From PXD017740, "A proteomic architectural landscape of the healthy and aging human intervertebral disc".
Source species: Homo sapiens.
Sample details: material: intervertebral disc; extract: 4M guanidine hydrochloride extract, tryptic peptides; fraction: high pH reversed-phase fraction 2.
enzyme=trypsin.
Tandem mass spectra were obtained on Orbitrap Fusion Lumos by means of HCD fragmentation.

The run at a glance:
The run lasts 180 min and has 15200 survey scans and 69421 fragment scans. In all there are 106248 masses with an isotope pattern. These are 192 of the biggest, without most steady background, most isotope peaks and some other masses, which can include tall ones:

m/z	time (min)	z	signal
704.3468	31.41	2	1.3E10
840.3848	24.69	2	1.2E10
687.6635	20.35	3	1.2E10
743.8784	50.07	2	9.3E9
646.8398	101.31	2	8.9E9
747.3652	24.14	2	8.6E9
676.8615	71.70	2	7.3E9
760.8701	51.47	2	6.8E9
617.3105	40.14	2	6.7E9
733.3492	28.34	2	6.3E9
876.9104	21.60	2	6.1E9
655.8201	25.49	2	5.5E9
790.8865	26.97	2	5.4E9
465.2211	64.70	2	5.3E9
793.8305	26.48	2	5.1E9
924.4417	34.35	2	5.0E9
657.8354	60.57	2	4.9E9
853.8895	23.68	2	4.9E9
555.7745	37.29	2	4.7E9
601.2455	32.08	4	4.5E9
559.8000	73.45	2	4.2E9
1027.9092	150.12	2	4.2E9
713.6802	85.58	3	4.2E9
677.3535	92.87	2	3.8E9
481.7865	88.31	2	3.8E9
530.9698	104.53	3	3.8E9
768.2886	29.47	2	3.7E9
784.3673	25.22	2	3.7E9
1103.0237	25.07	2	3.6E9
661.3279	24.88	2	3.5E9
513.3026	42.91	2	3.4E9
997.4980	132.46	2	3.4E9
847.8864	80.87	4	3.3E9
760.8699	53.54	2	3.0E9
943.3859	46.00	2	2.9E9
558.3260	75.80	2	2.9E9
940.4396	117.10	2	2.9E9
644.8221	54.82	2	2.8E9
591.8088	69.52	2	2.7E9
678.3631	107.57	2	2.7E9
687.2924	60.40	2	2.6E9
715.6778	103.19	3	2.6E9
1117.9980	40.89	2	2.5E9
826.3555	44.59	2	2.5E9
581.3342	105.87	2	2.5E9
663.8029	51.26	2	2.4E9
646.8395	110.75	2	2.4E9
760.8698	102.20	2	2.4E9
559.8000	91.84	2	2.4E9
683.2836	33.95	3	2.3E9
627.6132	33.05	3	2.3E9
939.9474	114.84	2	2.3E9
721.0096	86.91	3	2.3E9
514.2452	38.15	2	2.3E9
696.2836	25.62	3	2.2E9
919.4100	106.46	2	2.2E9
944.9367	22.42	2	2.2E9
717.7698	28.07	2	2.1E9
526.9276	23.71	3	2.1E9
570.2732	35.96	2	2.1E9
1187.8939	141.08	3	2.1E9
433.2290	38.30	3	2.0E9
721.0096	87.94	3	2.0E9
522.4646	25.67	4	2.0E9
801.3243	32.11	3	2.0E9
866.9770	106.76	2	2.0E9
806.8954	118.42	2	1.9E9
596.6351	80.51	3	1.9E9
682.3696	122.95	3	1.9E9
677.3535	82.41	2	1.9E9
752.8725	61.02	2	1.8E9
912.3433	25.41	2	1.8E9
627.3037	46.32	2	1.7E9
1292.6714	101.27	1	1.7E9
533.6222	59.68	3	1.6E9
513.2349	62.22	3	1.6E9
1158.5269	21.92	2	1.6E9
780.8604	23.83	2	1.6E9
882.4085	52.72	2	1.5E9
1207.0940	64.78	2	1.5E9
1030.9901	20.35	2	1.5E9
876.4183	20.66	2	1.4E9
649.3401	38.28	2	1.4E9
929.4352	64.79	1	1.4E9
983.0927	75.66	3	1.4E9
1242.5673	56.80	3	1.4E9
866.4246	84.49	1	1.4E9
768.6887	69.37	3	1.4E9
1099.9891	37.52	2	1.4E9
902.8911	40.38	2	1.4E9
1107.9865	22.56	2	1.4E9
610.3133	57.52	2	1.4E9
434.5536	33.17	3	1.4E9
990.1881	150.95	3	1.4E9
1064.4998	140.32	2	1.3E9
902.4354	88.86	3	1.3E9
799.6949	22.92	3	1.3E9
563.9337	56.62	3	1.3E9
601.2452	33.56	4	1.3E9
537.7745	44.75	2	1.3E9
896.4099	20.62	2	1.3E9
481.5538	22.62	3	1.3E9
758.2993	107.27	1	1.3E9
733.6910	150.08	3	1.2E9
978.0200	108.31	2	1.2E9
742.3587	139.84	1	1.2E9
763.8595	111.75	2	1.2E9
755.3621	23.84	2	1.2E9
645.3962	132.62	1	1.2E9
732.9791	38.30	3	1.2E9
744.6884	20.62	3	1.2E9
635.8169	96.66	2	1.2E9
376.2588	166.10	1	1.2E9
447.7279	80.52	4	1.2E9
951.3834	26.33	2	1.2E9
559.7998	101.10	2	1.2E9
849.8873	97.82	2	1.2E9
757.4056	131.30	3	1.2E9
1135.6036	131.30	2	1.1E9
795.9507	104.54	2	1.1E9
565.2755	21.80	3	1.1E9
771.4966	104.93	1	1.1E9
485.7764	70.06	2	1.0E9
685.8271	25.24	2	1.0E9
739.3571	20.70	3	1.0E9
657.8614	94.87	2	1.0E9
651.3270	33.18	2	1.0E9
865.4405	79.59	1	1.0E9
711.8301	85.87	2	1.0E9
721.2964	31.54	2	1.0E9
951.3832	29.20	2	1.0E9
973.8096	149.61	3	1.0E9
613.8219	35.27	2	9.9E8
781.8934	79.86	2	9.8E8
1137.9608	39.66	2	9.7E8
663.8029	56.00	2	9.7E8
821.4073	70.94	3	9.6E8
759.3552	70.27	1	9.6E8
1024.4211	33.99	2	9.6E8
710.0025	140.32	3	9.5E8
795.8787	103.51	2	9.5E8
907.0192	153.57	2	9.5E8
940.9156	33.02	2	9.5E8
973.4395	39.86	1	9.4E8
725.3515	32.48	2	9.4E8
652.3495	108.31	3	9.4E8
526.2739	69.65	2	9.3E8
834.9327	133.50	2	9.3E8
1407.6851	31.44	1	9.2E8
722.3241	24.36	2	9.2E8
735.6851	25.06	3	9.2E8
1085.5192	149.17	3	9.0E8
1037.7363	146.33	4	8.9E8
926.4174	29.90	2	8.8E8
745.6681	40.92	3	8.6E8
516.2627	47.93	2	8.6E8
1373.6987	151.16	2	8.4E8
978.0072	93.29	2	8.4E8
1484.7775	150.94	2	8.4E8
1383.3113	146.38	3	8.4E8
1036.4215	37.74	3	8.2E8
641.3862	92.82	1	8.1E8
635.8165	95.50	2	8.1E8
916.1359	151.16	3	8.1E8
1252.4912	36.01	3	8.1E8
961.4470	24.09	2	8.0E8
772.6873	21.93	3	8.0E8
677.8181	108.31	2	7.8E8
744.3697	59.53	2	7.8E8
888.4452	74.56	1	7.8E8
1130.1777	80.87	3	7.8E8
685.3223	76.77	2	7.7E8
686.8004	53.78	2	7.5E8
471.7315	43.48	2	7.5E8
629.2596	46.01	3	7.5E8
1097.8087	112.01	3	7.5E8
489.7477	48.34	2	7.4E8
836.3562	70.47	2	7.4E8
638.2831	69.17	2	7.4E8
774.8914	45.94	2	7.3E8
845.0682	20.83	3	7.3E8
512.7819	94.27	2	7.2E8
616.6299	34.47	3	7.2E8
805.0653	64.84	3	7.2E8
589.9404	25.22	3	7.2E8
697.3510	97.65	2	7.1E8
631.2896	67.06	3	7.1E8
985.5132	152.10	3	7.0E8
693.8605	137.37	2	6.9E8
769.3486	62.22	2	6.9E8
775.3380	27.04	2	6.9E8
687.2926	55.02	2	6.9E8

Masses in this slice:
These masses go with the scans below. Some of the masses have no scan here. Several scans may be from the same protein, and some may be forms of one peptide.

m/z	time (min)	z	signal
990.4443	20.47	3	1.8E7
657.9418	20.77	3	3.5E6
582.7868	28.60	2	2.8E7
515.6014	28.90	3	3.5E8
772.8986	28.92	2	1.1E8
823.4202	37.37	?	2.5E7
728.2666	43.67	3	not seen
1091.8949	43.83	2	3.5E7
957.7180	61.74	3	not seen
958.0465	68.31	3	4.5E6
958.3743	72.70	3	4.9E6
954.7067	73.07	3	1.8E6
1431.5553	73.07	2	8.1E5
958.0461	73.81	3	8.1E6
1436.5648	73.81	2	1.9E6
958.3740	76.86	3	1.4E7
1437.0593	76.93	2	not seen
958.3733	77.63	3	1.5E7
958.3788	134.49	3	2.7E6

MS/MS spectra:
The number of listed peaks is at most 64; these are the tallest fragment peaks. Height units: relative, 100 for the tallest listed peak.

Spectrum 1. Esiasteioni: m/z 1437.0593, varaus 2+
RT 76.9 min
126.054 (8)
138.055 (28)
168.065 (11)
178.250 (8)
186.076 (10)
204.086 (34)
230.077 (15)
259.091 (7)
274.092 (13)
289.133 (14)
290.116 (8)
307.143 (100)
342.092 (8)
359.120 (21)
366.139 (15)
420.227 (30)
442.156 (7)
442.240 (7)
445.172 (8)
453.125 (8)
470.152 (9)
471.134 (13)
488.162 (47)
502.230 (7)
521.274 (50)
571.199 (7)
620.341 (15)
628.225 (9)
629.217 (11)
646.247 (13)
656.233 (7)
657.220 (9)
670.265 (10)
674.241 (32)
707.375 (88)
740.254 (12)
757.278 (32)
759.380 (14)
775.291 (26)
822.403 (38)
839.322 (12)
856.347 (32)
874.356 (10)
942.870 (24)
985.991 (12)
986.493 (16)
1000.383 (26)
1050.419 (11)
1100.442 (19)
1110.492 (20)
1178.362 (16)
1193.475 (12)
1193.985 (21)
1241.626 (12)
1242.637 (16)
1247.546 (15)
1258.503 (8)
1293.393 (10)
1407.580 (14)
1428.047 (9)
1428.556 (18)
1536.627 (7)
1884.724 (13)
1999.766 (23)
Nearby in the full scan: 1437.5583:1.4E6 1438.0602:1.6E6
Peak assignments:
307.143 → y2
707.375 → y6
521.274 → y4
488.162 → b4
822.403 → y7
757.278 → b6-H2O
856.347 → b7-H2O
674.241 → b5
420.227 → y3
775.291 → b6
1000.383 → y16²⁺
942.870 → y15²⁺
1999.766 → y16
359.120 → b3
1193.985 → y19²⁺ iso1
1110.492 → y9
1100.442 → y18²⁺
1428.556 → prec-NH3²⁺
230.077 → b2
620.341 → y5
1247.546 → y10
1407.580 → y11
289.133 → y2-H2O
471.134 → b4-NH3
646.247 → a5
1884.724 → y15
1193.475 → y19²⁺
874.356 → b7
470.152 → b4-H2O
1428.047 → prec-H2O²⁺
657.220 → b5-NH3
290.116 → y2-NH3
342.092 → b3-NH3
445.172 → internal-EEW
1536.627 → y12
502.230 → internal-WTVD
656.233 → b5-H2O
259.091 → internal-EE
Candidate sequences:
1. N(+0.98)NEEWTVDSC(+57.02)TEC(+57.02)HC(+57.02)QN(+0.98)SVTIC(+57.02)K | tentative
2. NN(+0.98)EEWTVDSC(+57.02)TEC(+57.02)HC(+57.02)QN(+0.98)SVTIC(+57.02)K | tentative
Same sequence; the site is what is uncertain.

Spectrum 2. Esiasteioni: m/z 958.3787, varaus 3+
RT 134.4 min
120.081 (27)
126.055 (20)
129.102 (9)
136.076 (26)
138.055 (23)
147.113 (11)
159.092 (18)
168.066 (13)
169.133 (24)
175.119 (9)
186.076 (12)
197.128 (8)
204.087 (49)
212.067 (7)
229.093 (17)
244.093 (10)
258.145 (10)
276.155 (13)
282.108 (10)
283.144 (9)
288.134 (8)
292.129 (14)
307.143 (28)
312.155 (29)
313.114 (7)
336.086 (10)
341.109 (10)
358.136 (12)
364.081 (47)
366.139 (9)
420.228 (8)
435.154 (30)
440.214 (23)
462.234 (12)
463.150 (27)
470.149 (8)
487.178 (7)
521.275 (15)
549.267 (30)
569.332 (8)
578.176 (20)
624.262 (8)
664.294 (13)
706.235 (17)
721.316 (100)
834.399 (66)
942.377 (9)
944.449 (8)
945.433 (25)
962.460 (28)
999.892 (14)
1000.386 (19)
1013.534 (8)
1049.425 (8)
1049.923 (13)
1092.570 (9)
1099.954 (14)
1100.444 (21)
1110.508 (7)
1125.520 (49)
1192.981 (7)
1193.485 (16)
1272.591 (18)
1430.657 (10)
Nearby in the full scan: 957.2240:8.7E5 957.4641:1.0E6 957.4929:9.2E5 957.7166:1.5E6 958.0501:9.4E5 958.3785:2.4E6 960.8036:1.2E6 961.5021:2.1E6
Peak assignments:
307.143 → y2
1100.444 → y18²⁺
1000.386 → y16²⁺
159.092 → imm W
229.093 → b2
1193.485 → y19²⁺
521.275 → y4
1049.923 → y17²⁺
358.136 → b3
147.113 → y1
341.109 → b3-NH3
129.102 → y1-H2O
420.228 → y3
470.149 → b4-NH3
212.067 → b2-NH3
487.178 → b4
Candidate sequences:
1. NNEEWTVDSC(+57.02)TEC(+57.02)HC(+57.02)Q(+0.98)NSVTIC(+57.02)K at M+1 | good

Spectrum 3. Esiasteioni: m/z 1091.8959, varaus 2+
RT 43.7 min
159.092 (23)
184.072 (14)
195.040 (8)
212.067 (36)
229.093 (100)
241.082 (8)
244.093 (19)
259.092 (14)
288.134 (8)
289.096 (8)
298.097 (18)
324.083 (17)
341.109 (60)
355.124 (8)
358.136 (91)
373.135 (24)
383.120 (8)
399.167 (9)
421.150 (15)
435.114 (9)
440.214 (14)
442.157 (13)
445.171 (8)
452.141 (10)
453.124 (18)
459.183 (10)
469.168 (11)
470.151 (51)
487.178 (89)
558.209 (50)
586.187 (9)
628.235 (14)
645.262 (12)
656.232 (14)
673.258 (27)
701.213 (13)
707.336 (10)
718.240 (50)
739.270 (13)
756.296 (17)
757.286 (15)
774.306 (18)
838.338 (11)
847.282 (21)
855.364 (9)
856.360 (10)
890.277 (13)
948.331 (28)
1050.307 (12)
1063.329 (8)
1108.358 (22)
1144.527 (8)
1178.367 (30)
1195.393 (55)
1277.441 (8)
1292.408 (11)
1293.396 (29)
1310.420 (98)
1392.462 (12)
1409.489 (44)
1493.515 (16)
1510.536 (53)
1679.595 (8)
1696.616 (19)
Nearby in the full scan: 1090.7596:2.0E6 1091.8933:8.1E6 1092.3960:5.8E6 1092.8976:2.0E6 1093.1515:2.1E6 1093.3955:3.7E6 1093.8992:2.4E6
Peak assignments:
229.093 → b2
1310.420 → y10
358.136 → b3
487.178 → b4
341.109 → b3-NH3
1195.393 → y9
1510.536 → y12
470.151 → b4-NH3
718.240 → y5
558.209 → y4
1409.489 → y11
212.067 → b2-NH3
1178.367 → y9-NH3
1293.396 → y10-NH3
948.331 → y7
673.258 → b5
373.135 → internal-NEE
159.092 → imm W
1108.358 → y8
847.282 → y6
1696.616 → y13
244.093 → y2-NH3
298.097 → internal-C(+57.02)H
774.306 → b6
756.296 → b6-H2O
1493.515 → y12-NH3
757.286 → b6-NH3
421.150 → y3
259.092 → internal-EE
656.232 → b5-NH3
701.213 → y5-NH3
645.262 → a5
1392.462 → y11-NH3
1292.408 → y10-H2O
469.168 → b4-H2O
459.183 → a4
856.360 → b7-H2O iso1
855.364 → b7-H2O
586.187 → internal-C(+57.02)HC(+57.02)Q
445.171 → internal-EEW
355.124 → internal-NEE-H2O
1679.595 → y13-NH3
289.096 → internal-C(+57.02)Q
288.134 → internal-WT
241.082 → internal-EE-H2O
Candidate sequences:
1. NNEEWTVDSC(+57.02)TEC(+57.02)HC(+57.02)QN | firm

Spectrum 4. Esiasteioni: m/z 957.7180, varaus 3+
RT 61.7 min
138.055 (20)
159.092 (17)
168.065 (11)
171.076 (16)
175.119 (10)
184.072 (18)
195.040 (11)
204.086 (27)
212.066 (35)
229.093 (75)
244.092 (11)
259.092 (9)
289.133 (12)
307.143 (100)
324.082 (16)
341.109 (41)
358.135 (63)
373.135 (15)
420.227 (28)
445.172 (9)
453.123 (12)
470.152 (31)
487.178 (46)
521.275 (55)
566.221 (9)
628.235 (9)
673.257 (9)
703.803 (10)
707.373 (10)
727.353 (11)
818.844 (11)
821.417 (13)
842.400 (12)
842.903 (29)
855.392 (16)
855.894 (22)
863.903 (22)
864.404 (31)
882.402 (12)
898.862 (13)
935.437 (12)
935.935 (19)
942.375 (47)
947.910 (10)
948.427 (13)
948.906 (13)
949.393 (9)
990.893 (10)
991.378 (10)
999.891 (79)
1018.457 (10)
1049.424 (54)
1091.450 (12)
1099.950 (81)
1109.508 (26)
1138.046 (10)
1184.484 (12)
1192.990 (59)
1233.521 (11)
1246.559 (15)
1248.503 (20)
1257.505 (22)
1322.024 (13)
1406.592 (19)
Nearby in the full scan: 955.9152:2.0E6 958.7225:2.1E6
Relative to scan 3, the neutral mass is about 688.35 Da heavier. Shared peaks include scan 3's b2, b3, b4 and b5. Moved by the same mass: that scan's y3 to 1109.508 (y9 here), y4 to 1246.559 (y10 here), y5 to 1406.592 (y11 here).
Peak assignments:
307.143 → y2
1099.950 → y18²⁺
999.891 → y16²⁺
229.093 → b2
358.135 → b3
1192.990 → y19²⁺
521.275 → y4
1049.424 → y17²⁺
942.375 → y15²⁺
487.178 → b4
341.109 → b3-NH3
212.066 → b2-NH3
470.152 → b4-NH3
420.227 → y3
1109.508 → y9
1257.505 → y20²⁺
1248.503 → y20-H2O²⁺
1406.592 → y11
159.092 → imm W
373.135 → internal-NEE
1246.559 → y10
821.417 → y7
1322.024 → y21²⁺
898.862 → y14²⁺
289.133 → y2-H2O
1184.484 → y19-NH3²⁺
244.092 → internal-NE
818.844 → y13²⁺
707.373 → y6
990.893 → y16-H2O²⁺
991.378 → y16-NH3²⁺
703.803 → y11²⁺
259.092 → internal-EE
445.172 → internal-EEW
673.257 → b5
Candidate sequences:
1. NNEEWTVDSC(+57.02)TEC(+57.02)HC(+57.02)QNSVTIC(+57.02)K | firm

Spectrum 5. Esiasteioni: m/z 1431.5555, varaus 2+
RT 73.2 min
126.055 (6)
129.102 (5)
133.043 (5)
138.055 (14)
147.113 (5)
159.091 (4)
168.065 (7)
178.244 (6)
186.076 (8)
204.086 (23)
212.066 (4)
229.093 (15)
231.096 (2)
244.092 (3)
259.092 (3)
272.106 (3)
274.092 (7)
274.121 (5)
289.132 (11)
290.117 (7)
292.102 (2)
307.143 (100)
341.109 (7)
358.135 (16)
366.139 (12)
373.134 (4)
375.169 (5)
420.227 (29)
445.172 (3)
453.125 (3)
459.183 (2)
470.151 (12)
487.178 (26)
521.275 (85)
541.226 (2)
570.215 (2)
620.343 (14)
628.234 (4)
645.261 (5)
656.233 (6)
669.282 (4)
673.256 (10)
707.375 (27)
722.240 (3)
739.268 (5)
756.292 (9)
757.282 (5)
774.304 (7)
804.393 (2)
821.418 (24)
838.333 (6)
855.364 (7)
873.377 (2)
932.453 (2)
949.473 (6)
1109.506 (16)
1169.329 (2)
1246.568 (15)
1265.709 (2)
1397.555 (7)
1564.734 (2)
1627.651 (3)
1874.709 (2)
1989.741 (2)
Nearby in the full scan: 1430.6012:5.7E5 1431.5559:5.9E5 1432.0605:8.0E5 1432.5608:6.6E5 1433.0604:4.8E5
Relative to scan 4, the neutral mass is about 9.04 Da lighter. The peaks in common include scan 4's b5, y2, y3, y4, y6, y7, y9 and y10. Shifted by that mass: scan 4's y11 to 1397.555.
Peak assignments:
307.143 → y2
521.275 → y4
420.227 → y3
707.375 → y6
487.178 → b4
821.418 → y7
1109.506 → y9
358.135 → b3
229.093 → b2
1246.568 → y10
620.343 → y5
470.151 → b4-NH3
289.132 → y2-H2O
673.256 → b5
756.292 → b6-H2O
341.109 → b3-NH3
290.117 → y2-NH3
774.304 → b6
1397.555 → y11
855.364 → b7-H2O
949.473 → y8
656.233 → b5-NH3
129.102 → y1-H2O
133.043 → imm C(cam)
757.282 → b6-NH3
375.169 → internal-TIC(+57.02)
645.261 → a5
147.113 → y1
274.121 → internal-IC(+57.02)
212.066 → b2-NH3
373.134 → internal-NEE
159.091 → imm W
259.092 → internal-EE
1627.651 → y13
244.092 → internal-NE
445.172 → internal-EEW
231.096 → internal-TE
932.453 → y8-NH3
1874.709 → y15
1989.741 → y16
873.377 → b7
804.393 → y7-NH3
459.183 → a4
Candidate sequences:
1. NNEEWTVDSC(+57.02)TEC(+47.98)HC(+57.02)QNSVTIC(+57.02)K | good

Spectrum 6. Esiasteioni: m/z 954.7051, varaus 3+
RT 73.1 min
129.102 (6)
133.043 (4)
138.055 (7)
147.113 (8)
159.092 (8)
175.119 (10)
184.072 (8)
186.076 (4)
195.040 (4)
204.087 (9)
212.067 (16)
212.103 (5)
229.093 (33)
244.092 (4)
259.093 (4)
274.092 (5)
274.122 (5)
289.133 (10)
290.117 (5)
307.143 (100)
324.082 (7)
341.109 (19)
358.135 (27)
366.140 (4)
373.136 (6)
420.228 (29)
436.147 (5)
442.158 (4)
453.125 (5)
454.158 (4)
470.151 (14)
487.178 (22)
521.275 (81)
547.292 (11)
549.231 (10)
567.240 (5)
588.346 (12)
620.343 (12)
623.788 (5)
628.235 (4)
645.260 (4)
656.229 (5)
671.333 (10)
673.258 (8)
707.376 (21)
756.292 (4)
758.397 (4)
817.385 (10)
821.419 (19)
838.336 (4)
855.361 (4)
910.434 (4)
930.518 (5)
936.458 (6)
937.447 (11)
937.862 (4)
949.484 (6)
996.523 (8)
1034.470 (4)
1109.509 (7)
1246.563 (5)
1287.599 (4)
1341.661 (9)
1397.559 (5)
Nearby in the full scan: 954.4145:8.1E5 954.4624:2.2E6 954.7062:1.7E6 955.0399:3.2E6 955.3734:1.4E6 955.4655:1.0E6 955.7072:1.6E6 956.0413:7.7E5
The same neutral mass as scan 5, at another charge and at about the same time. The peaks in common include scan 5's y4, y5, y6, y7, y8, y9, y10 and y11.
Peak assignments:
307.143 → y2
521.275 → y4
229.093 → b2
420.228 → y3
358.135 → b3
487.178 → b4
707.376 → y6
821.419 → y7
341.109 → b3-NH3
212.067 → b2-NH3
470.151 → b4-NH3
620.343 → y5
289.133 → y2-H2O
159.092 → imm W
147.113 → y1
673.258 → b5
1109.509 → y9
373.136 → internal-NEE
949.484 → y8
129.102 → y1-H2O
290.117 → y2-NH3
1246.563 → y10
274.122 → internal-IC(+57.02)
656.229 → b5-NH3
1397.559 → y11
623.788 → y10²⁺
133.043 → imm C(cam)
855.361 → b7-H2O
244.092 → internal-NE
259.093 → internal-EE
756.292 → b6-H2O
937.862 → y15²⁺
645.260 → a5
Candidate sequences:
1. NNEEWTVDSC(+57.02)TEC(+47.98)HC(+57.02)QNSVTIC(+57.02)K | good

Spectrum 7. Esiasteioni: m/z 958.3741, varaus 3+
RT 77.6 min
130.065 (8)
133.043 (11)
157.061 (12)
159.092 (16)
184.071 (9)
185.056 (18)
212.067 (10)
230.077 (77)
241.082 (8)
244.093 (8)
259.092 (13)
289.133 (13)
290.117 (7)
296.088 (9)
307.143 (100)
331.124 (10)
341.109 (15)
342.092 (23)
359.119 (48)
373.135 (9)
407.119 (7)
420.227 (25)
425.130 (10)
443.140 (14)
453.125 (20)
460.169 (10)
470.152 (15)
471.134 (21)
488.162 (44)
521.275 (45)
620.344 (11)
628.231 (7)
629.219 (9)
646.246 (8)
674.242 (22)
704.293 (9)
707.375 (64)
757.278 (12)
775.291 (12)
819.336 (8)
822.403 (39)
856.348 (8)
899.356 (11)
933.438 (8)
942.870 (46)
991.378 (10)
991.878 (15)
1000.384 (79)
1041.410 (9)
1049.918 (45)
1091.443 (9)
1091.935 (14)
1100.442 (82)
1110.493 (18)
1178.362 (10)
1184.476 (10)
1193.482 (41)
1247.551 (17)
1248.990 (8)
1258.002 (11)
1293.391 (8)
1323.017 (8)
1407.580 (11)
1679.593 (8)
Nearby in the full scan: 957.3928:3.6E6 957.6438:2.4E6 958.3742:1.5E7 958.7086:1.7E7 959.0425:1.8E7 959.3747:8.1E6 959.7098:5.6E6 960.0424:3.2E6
Against scan 4, this peptide measures about 1.97 Da heavier. The peaks in common include that scan's y2, y3, y4 and y6.
Peak assignments:
307.143 → y2
1100.442 → y18²⁺
1000.384 → y16²⁺
230.077 → b2
707.375 → y6
359.119 → b3
942.870 → y15²⁺
1049.918 → y17²⁺
521.275 → y4
488.162 → b4
1193.482 → y19²⁺
822.403 → y7
420.227 → y3
342.092 → b3-NH3
674.242 → b5
471.134 → b4-NH3
1110.493 → y9
1247.551 → y10
159.092 → imm W
470.152 → b4-H2O
341.109 → b3-H2O
991.878 → y16-NH3²⁺
1091.935 → y18-NH3²⁺
259.092 → internal-EE
289.133 → y2-H2O
757.278 → b6-H2O
775.291 → b6
620.344 → y5
1407.580 → y11
899.356 → y14²⁺
1258.002 → y20²⁺
133.043 → imm C(cam)
212.067 → b2-H2O
991.378 → y16-H2O²⁺
1184.476 → y19-H2O²⁺
460.169 → a4
331.124 → a3
1091.443 → y18-H2O²⁺
1041.410 → y17-NH3²⁺
704.293 → y11²⁺
373.135 → internal-NEE
856.348 → b7-H2O
646.246 → a5
241.082 → internal-EE-H2O
819.336 → y13²⁺
933.438 → y8-NH3
244.093 → internal-NE
1248.990 → y20-H2O²⁺
290.117 → y2-NH3
Candidate sequences:
1. N(+0.98)NEEWTVDSC(+57.02)TEC(+57.02)HC(+57.02)QN(+0.98)SVTIC(+57.02)K | tentative
2. NN(+0.98)EEWTVDSC(+57.02)TEC(+57.02)HC(+57.02)QN(+0.98)SVTIC(+57.02)K | speculative
Same sequence; the site is what is uncertain.

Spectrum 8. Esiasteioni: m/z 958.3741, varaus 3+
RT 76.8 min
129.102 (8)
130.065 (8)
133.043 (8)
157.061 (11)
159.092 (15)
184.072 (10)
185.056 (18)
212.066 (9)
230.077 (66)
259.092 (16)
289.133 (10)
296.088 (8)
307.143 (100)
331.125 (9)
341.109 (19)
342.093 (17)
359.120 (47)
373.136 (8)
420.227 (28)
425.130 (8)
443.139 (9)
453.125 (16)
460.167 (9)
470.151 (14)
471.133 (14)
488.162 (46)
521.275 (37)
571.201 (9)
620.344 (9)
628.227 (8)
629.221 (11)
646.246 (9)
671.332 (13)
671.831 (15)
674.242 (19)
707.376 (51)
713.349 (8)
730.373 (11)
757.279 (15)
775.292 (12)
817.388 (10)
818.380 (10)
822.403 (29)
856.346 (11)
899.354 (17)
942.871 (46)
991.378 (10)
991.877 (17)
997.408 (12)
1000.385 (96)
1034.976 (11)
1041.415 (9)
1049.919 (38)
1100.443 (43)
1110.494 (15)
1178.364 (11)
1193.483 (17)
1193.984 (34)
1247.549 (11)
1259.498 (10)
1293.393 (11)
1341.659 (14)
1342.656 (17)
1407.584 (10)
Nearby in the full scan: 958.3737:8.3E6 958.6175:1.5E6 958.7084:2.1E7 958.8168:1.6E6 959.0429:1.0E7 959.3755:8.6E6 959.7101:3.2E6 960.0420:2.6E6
Compared with scan 4, the neutral mass is about 1.97 Da heavier. The peaks in common include scan 4's y2, y3, y4 and y6.
Peak assignments:
307.143 → y2
1000.385 → y16²⁺
230.077 → b2
707.376 → y6
359.120 → b3
942.871 → y15²⁺
488.162 → b4
1100.443 → y18²⁺
1049.919 → y17²⁺
521.275 → y4
1193.984 → y19²⁺ iso1
822.403 → y7
420.227 → y3
341.109 → b3-H2O
674.242 → b5
991.877 → y16-NH3²⁺
342.093 → b3-NH3
1193.483 → y19²⁺
899.354 → y14²⁺
259.092 → internal-EE
1110.494 → y9
757.279 → b6-H2O
159.092 → imm W
471.133 → b4-NH3
470.151 → b4-H2O
775.292 → b6
1247.549 → y10
856.346 → b7-H2O
289.133 → y2-H2O
1407.584 → y11
991.378 → y16-H2O²⁺
331.125 → a3
460.167 → a4
212.066 → b2-H2O
620.344 → y5
646.246 → a5
1041.415 → y17-NH3²⁺
133.043 → imm C(cam)
373.136 → internal-NEE
129.102 → y1-H2O
Candidate sequences:
1. N(+0.98)NEEWTVDSC(+57.02)TEC(+57.02)HC(+57.02)QN(+0.98)SVTIC(+57.02)K | fair
2. NN(+0.98)EEWTVDSC(+57.02)TEC(+57.02)HC(+57.02)QN(+0.98)SVTIC(+57.02)K | speculative
Same sequence; the site is what is uncertain.

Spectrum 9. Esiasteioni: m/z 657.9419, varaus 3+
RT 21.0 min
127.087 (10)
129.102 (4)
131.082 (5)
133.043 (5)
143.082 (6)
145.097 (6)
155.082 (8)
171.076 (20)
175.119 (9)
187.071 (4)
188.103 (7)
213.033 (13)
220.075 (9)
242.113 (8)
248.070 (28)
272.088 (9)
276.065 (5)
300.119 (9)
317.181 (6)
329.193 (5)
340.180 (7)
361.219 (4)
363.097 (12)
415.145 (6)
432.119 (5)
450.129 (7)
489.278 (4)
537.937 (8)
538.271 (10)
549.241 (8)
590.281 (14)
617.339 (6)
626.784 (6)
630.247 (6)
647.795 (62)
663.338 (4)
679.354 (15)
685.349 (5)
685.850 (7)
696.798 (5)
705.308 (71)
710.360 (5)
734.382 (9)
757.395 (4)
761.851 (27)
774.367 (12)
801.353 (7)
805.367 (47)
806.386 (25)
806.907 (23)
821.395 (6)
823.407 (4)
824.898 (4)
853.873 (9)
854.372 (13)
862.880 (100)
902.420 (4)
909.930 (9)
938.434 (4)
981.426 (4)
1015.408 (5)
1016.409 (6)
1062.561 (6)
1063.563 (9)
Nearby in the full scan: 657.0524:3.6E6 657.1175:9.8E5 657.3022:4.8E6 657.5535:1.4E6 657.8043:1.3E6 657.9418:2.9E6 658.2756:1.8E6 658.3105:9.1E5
Peak assignments:
862.880 → y15²⁺
705.308 → y12²⁺
647.795 → y11²⁺
805.367 → y14²⁺
248.070 → b2
761.851 → y13²⁺
590.281 → y10²⁺
854.372 → y15-NH3²⁺
363.097 → b3
220.075 → a2
734.382 → y7
175.119 → y1
853.873 → y15-H2O²⁺
450.129 → b4
696.798 → y12-NH3²⁺
432.119 → b4-H2O
133.043 → imm C(cam)
276.065 → internal-C(+57.02)D
187.071 → internal-EG
Candidate sequences:
1. SC(+57.02)DSLN(+0.98)N(+0.98)RC(+57.02)EGSSVQTR | firm

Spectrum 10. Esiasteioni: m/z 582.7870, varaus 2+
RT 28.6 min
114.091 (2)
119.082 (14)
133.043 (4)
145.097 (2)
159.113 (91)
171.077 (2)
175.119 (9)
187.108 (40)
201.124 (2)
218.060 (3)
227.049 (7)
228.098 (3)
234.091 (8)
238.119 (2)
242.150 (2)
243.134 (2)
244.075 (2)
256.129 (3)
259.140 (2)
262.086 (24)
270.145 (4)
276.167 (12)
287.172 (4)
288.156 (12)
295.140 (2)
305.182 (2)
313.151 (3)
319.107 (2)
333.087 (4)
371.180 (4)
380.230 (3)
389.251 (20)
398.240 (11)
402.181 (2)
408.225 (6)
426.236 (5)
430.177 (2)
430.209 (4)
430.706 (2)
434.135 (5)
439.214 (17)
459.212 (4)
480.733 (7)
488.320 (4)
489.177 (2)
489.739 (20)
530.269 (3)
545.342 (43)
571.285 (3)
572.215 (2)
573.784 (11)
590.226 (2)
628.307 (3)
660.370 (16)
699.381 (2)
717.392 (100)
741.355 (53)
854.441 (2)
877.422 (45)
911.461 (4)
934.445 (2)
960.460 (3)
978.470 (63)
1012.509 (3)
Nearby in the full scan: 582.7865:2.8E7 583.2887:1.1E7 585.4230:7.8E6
Peak assignments:
717.392 → y7
159.113 → a2
978.470 → y9
877.422 → y8
545.342 → y5
187.108 → b2
262.086 → internal-TC(+57.02)
489.739 → y9²⁺
389.251 → y3
439.214 → y8²⁺
660.370 → y6
288.156 → b3
276.167 → y2
573.784 → prec-H2O²⁺
175.119 → y1
234.091 → internal-TC(+57.02)-CO
480.733 → y9-H2O²⁺
434.135 → internal-TC(+57.02)GD
270.145 → b3-H2O
488.320 → y4
333.087 → internal-C(+57.02)GD
133.043 → imm C(cam)
430.209 → y8-H2O²⁺
218.060 → internal-C(+57.02)G
530.269 → y10-H2O²⁺
960.460 → y9-H2O
699.381 → y7-H2O
319.107 → internal-TC(+57.02)G
259.140 → y2-NH3
430.706 → y8-NH3²⁺
430.177 → b4-H2O
244.075 → internal-TC(+57.02)-H2O
201.124 → internal-VT
Candidate sequences:
1. SVTC(+57.02)GDGVITR | firm

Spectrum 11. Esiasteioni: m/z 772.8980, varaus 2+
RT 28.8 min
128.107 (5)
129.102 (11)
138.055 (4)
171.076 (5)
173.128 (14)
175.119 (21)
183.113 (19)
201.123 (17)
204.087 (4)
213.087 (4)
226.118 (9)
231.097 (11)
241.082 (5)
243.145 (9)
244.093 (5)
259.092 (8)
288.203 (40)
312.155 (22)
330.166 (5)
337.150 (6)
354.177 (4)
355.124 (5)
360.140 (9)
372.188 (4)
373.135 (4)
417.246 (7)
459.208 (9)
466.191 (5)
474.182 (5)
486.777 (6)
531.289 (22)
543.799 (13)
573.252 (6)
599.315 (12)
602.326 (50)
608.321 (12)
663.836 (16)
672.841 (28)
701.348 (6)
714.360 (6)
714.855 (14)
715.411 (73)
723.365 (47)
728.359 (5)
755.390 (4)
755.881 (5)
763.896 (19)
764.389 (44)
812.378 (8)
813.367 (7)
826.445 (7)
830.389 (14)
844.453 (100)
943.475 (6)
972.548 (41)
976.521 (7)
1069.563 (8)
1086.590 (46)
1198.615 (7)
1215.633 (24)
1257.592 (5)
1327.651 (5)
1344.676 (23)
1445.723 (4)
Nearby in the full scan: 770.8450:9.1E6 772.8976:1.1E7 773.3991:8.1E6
Peak assignments:
844.453 → y7
715.411 → y6
602.326 → y5
723.365 → y12²⁺
1086.590 → y9
764.389 → prec-NH3²⁺
972.548 → y8
288.203 → y2
672.841 → y11²⁺
1215.633 → y10
1344.676 → y11
531.289 → y4
312.155 → b3-H2O
175.119 → y1
763.896 → prec-H2O²⁺
183.113 → b2-H2O
201.123 → b2
663.836 → y11-H2O²⁺
830.389 → b7
173.128 → a2
714.855 → y12-NH3²⁺
543.799 → y9²⁺
608.321 → y10²⁺
599.315 → y10-H2O²⁺
231.097 → internal-TE
243.145 → internal-NK
360.140 → internal-TEE
459.208 → b4
1069.563 → y9-NH3
812.378 → b7-H2O
259.092 → internal-EE
813.367 → b7-NH3
1198.615 → y10-NH3
826.445 → y7-H2O
417.246 → y3
943.475 → b8
714.360 → y12-H2O²⁺
701.348 → b6
573.252 → b5
486.777 → y8²⁺
1327.651 → y11-NH3
241.082 → internal-EE-H2O
244.093 → internal-EN
330.166 → b3
355.124 → internal-EEN-H2O
474.182 → internal-TEEN
1257.592 → b11
213.087 → internal-TE-H2O
354.177 → internal-ENK-H2O
1445.723 → y12
373.135 → internal-EEN
372.188 → internal-ENK
Candidate sequences:
1. VTEENKELANELR | firm

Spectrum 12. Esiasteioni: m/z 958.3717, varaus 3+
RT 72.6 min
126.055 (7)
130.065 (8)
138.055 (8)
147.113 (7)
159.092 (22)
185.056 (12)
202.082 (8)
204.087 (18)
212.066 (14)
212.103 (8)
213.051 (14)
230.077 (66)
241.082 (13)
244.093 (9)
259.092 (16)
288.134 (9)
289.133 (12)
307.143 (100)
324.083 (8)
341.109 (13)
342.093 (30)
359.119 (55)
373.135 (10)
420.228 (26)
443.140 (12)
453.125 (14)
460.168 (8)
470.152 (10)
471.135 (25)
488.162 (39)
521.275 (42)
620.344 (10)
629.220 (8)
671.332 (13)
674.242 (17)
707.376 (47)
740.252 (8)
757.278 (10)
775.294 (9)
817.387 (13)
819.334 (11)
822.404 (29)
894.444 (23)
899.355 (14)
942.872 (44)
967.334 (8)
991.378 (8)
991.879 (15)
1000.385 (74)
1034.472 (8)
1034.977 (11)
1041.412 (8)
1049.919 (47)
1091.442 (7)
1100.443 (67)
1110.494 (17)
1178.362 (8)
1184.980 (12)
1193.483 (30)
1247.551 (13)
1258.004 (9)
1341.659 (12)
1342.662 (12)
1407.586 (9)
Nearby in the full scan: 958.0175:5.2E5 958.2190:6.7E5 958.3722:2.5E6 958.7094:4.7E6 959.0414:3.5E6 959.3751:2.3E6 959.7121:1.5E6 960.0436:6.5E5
Compared with scan 4, the neutral mass is about 1.96 Da heavier. Shared peaks include that scan's y2, y3, y4 and y6.
Peak assignments:
307.143 → y2
1000.385 → y16²⁺
1100.443 → y18²⁺
230.077 → b2
359.119 → b3
707.376 → y6
1049.919 → y17²⁺
942.872 → y15²⁺
521.275 → y4
488.162 → b4
342.093 → b3-NH3
1193.483 → y19²⁺
822.404 → y7
420.228 → y3
471.135 → b4-NH3
159.092 → imm W
674.242 → b5
1110.494 → y9
259.092 → internal-EE
991.879 → y16-NH3²⁺
213.051 → b2-NH3
212.066 → b2-H2O
899.355 → y14²⁺
241.082 → internal-EE-H2O
341.109 → b3-H2O
1247.551 → y10
1184.980 → y19-NH3²⁺
289.133 → y2-H2O
819.334 → y13²⁺
373.135 → internal-NEE
470.152 → b4-H2O
757.278 → b6-H2O
620.344 → y5
1407.586 → y11
1258.004 → y20²⁺
244.093 → internal-NE
775.294 → b6
288.134 → internal-WT
1041.412 → y17-NH3²⁺
460.168 → a4
202.082 → a2
991.378 → y16-H2O²⁺
1091.442 → y18-H2O²⁺
147.113 → y1
Candidate sequences:
1. N(+0.98)NEEWTVDSC(+57.02)TEC(+57.02)HC(+57.02)QN(+0.98)SVTIC(+57.02)K | fair
2. NN(+0.98)EEWTVDSC(+57.02)TEC(+57.02)HC(+57.02)QN(+0.98)SVTIC(+57.02)K | speculative
Same sequence; the site is what is uncertain.

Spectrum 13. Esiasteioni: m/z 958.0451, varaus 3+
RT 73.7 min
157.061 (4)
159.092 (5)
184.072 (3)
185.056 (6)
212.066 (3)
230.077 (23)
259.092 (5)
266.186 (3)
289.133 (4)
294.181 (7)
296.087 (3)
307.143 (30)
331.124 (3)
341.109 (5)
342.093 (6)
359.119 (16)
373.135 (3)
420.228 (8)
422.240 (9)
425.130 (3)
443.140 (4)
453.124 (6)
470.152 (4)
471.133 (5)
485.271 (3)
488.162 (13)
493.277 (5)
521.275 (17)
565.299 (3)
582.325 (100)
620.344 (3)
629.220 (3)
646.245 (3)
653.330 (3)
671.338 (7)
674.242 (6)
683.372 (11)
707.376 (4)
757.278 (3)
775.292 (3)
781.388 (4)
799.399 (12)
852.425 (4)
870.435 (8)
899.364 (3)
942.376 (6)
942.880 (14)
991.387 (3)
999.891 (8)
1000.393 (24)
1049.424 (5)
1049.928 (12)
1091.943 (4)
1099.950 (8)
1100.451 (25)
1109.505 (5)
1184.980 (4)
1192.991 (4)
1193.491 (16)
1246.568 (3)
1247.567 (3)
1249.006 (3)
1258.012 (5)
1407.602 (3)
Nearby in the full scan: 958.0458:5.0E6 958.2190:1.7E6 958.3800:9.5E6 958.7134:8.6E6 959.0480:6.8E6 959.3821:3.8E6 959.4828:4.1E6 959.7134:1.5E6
Compared with scan 4, this peptide measures about 0.98 Da heavier. Shared peaks include scan 4's y6, y9, y10, y15²⁺, y16²⁺, y17²⁺, y18²⁺ and y19²⁺. Moved by the same mass: scan 4's b2 to 230.077, b3 to 359.119, b4 to 488.162, b5 to 674.242.
Peak assignments:
307.143 → y2
230.077 → b2
521.275 → y4
359.119 → b3
942.880 → y15²⁺ iso1
488.162 → b4
1049.928 → y17²⁺ iso1
420.228 → y3
999.891 → y16²⁺
1099.950 → y18²⁺
942.376 → y15²⁺
342.093 → b3-NH3
674.242 → b5
1049.424 → y17²⁺
471.133 → b4-NH3
159.092 → imm W
1109.505 → y9
341.109 → b3-H2O
707.376 → y6
470.152 → b4-H2O
289.133 → y2-H2O
1192.991 → y19²⁺
373.135 → internal-NEE
991.387 → y16-NH3²⁺
775.292 → b6
1247.567 → y10 iso1
1249.006 → y20-NH3²⁺
646.245 → a5
620.344 → y5
757.278 → b6-H2O
1246.568 → y10
212.066 → b2-H2O
331.124 → a3
Candidate sequences:
1. N(+0.98)NEEWTVDSC(+57.02)TEC(+57.02)HC(+57.02)QNSVTIC(+57.02)K | tentative
2. NN(+0.98)EEWTVDSC(+57.02)TEC(+57.02)HC(+57.02)QNSVTIC(+57.02)K | speculative
Same sequence; the site is what is uncertain.

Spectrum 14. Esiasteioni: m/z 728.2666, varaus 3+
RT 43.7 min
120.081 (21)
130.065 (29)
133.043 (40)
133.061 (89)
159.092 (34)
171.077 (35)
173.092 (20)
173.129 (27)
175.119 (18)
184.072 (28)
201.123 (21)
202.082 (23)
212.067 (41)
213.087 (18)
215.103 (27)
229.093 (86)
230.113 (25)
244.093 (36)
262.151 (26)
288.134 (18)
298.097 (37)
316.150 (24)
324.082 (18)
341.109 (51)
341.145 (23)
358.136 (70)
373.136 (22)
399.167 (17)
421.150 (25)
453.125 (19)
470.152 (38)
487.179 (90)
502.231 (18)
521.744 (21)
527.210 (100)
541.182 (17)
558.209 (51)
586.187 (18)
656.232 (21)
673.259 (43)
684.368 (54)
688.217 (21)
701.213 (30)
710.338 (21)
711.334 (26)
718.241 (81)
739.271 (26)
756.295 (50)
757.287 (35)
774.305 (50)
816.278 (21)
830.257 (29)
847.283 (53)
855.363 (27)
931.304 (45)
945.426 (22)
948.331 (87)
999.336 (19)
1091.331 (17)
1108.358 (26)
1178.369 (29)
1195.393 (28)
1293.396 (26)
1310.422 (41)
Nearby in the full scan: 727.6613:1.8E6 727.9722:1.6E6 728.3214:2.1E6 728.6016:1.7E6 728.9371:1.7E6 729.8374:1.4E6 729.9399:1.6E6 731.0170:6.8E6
The same neutral mass as scan 3, at another charge and at about the same time. Recurring here: scan 3's y3, y4, y5, y6, y7, y8, y9 and y10.
Peak assignments:
487.179 → b4
133.061 → y1
948.331 → y7
229.093 → b2
718.241 → y5
358.136 → b3
847.283 → y6
341.109 → b3-NH3
558.209 → y4
756.295 → b6-H2O
774.305 → b6
931.304 → y7-NH3
673.259 → b5
212.067 → b2-NH3
1310.422 → y10
133.043 → imm C(cam)
470.152 → b4-NH3
298.097 → internal-C(+57.02)H
244.093 → y2-NH3
159.092 → imm W
701.213 → y5-NH3
1178.369 → y9-NH3
830.257 → y6-NH3
1195.393 → y9
215.103 → internal-VD
173.129 → internal-TV-CO
855.363 → b7-H2O
1108.358 → y8
1293.396 → y10-NH3
421.150 → y3
316.150 → internal-TVD
373.136 → internal-NEE
656.232 → b5-NH3
201.123 → internal-TV
586.187 → internal-C(+57.02)HC(+57.02)Q
288.134 → internal-WT
502.231 → internal-WTVD
541.182 → y4-NH3
1091.331 → y8-NH3
Candidate sequences:
1. NNEEWTVDSC(+57.02)TEC(+57.02)HC(+57.02)QN | firm

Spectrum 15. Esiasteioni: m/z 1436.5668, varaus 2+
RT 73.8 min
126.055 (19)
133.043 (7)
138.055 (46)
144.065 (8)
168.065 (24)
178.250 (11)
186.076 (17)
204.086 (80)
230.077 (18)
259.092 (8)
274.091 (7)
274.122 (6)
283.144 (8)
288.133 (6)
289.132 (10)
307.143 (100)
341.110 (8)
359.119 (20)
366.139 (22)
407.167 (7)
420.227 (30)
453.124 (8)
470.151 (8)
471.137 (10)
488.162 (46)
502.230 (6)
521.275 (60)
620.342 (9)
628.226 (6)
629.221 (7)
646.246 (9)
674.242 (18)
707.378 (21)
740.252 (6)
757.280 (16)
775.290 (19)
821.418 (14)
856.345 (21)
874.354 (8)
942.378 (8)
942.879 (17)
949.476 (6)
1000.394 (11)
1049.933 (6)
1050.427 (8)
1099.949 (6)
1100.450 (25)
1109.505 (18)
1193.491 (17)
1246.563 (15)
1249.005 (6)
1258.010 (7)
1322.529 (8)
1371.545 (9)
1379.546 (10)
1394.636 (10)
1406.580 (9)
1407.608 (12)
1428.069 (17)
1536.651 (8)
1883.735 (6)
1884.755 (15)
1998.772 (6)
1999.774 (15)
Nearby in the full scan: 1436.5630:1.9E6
Relative to scan 4, the neutral mass is about 0.99 Da heavier. The peaks in common include scan 4's y3, y4, y6, y7, y9, y10, y15²⁺ and y18²⁺. Shifted by that mass: scan 4's b2 to 230.077, b3 to 359.119, b4 to 488.162, b5 to 674.242.
Peak assignments:
307.143 → y2
521.275 → y4
488.162 → b4
420.227 → y3
856.345 → b7-H2O
707.378 → y6
359.119 → b3
775.290 → b6
674.242 → b5
1109.505 → y9
230.077 → b2
757.280 → b6-H2O
1246.563 → y10
821.418 → y7
471.137 → b4-NH3
1379.546 → y22²⁺
289.132 → y2-H2O
620.342 → y5
646.246 → a5
874.354 → b7
341.110 → b3-H2O
470.151 → b4-H2O
942.378 → y15²⁺
259.092 → internal-EE
133.043 → imm C(cam)
274.122 → internal-IC(+57.02)
1998.772 → y16
949.476 → y8
1099.949 → y18²⁺
502.230 → internal-WTVD
288.133 → internal-WT
1883.735 → y15
1249.005 → y20-NH3²⁺
Candidate sequences:
1. NN(+0.98)EEWTVDSC(+57.02)TEC(+57.02)HC(+57.02)QNSVTIC(+57.02)K | fair
2. N(+0.98)NEEWTVDSC(+57.02)TEC(+57.02)HC(+57.02)QNSVTIC(+57.02)K | speculative
Same sequence; the site is what is uncertain.

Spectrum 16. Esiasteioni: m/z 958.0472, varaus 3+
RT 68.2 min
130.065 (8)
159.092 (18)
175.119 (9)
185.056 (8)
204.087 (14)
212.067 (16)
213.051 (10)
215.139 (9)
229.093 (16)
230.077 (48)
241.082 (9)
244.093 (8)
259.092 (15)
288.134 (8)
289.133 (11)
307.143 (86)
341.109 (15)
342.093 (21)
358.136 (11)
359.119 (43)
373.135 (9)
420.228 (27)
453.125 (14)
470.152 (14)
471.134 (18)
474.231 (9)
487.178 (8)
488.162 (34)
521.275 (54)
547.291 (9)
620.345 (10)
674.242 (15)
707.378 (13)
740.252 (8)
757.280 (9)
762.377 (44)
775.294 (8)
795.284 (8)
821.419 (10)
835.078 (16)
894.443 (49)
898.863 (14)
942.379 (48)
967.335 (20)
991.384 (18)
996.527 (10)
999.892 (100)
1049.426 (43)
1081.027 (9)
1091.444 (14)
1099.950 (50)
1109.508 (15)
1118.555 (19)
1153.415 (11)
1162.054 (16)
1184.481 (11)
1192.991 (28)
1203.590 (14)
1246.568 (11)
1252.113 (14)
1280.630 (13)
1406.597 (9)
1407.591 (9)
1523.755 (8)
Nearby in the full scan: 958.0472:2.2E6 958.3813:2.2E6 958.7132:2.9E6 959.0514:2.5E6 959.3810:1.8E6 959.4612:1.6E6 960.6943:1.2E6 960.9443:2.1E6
Relative to scan 4, this peptide measures about 0.99 Da heavier. Shared peaks include scan 4's y10, y11, y14²⁺, y15²⁺, y16²⁺, y17²⁺, y18²⁺ and y19²⁺. Moved by the same mass: scan 4's b2 to 230.077, b3 to 359.119, b4 to 488.162, b5 to 674.242.
Peak assignments:
999.892 → y16²⁺
307.143 → y2
521.275 → y4
1099.950 → y18²⁺
230.077 → b2
942.379 → y15²⁺
1049.426 → y17²⁺
359.119 → b3
488.162 → b4
1192.991 → y19²⁺
420.228 → y3
342.093 → b3-NH3
991.384 → y16-NH3²⁺
471.134 → b4-NH3
159.092 → imm W
212.067 → b2-H2O
341.109 → b3-H2O
674.242 → b5
1109.508 → y9
259.092 → internal-EE
470.152 → b4-H2O
1091.444 → y18-NH3²⁺
898.863 → y14²⁺
707.378 → y6
1184.481 → y19-NH3²⁺
289.133 → y2-H2O
1246.568 → y10
213.051 → b2-NH3
620.345 → y5
821.419 → y7
215.139 → internal-TI
757.280 → b6-H2O
1407.591 → y11 iso1
1406.597 → y11
373.135 → internal-NEE
241.082 → internal-EE-H2O
244.093 → internal-NE
288.134 → internal-WT
775.294 → b6
Candidate sequences:
1. N(+0.98)NEEWTVDSC(+57.02)TEC(+57.02)HC(+57.02)QNSVTIC(+57.02)K | tentative
2. NN(+0.98)EEWTVDSC(+57.02)TEC(+57.02)HC(+57.02)QNSVTIC(+57.02)K | tentative
Same sequence; the site is what is uncertain.

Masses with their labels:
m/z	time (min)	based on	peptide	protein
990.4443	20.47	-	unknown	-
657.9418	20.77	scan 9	SC(+57.02)DSLN(+0.98)N(+0.98)RC(+57.02)EGSSVQTR	THBS1
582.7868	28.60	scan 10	SVTC(+57.02)GDGVITR	THBS1
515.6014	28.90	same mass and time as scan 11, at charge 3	VTEENKELANELR	THBS1
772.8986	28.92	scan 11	VTEENKELANELR	THBS1
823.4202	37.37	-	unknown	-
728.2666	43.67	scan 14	NNEEWTVDSC(+57.02)TEC(+57.02)HC(+57.02)QN	THBS1
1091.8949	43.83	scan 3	NNEEWTVDSC(+57.02)TEC(+57.02)HC(+57.02)QN	THBS1
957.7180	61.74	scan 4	NNEEWTVDSC(+57.02)TEC(+57.02)HC(+57.02)QNSVTIC(+57.02)K	THBS1
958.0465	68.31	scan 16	N(+0.98)NEEWTVDSC(+57.02)TEC(+57.02)HC(+57.02)QNSVTIC(+57.02)K (site uncertain)	THBS1
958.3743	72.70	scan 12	N(+0.98)NEEWTVDSC(+57.02)TEC(+57.02)HC(+57.02)QN(+0.98)SVTIC(+57.02)K (site uncertain)	THBS1
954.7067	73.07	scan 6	NNEEWTVDSC(+57.02)TEC(+47.98)HC(+57.02)QNSVTIC(+57.02)K	THBS1
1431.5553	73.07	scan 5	NNEEWTVDSC(+57.02)TEC(+47.98)HC(+57.02)QNSVTIC(+57.02)K	THBS1
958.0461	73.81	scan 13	N(+0.98)NEEWTVDSC(+57.02)TEC(+57.02)HC(+57.02)QNSVTIC(+57.02)K (site uncertain)	THBS1
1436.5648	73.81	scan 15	NN(+0.98)EEWTVDSC(+57.02)TEC(+57.02)HC(+57.02)QNSVTIC(+57.02)K (site uncertain)	THBS1
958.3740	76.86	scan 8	N(+0.98)NEEWTVDSC(+57.02)TEC(+57.02)HC(+57.02)QN(+0.98)SVTIC(+57.02)K (site uncertain)	THBS1
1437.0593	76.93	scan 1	N(+0.98)NEEWTVDSC(+57.02)TEC(+57.02)HC(+57.02)QN(+0.98)SVTIC(+57.02)K (site uncertain)	THBS1
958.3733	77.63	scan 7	N(+0.98)NEEWTVDSC(+57.02)TEC(+57.02)HC(+57.02)QN(+0.98)SVTIC(+57.02)K (site uncertain)	THBS1
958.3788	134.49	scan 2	NNEEWTVDSC(+57.02)TEC(+57.02)HC(+57.02)Q(+0.98)NSVTIC(+57.02)K at M+1	THBS1

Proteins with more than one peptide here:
- Scans 1, 2, 3, 4, 5, 6, 7, 8, 9, 10, 11, 12, 13, 14, 15 and 16: 5 peptides of Thrombospondin-1 (THBS1, P07996). These scans cover residues 301-313, 327-349, 405-421 and 448-458 of its 1170 residues.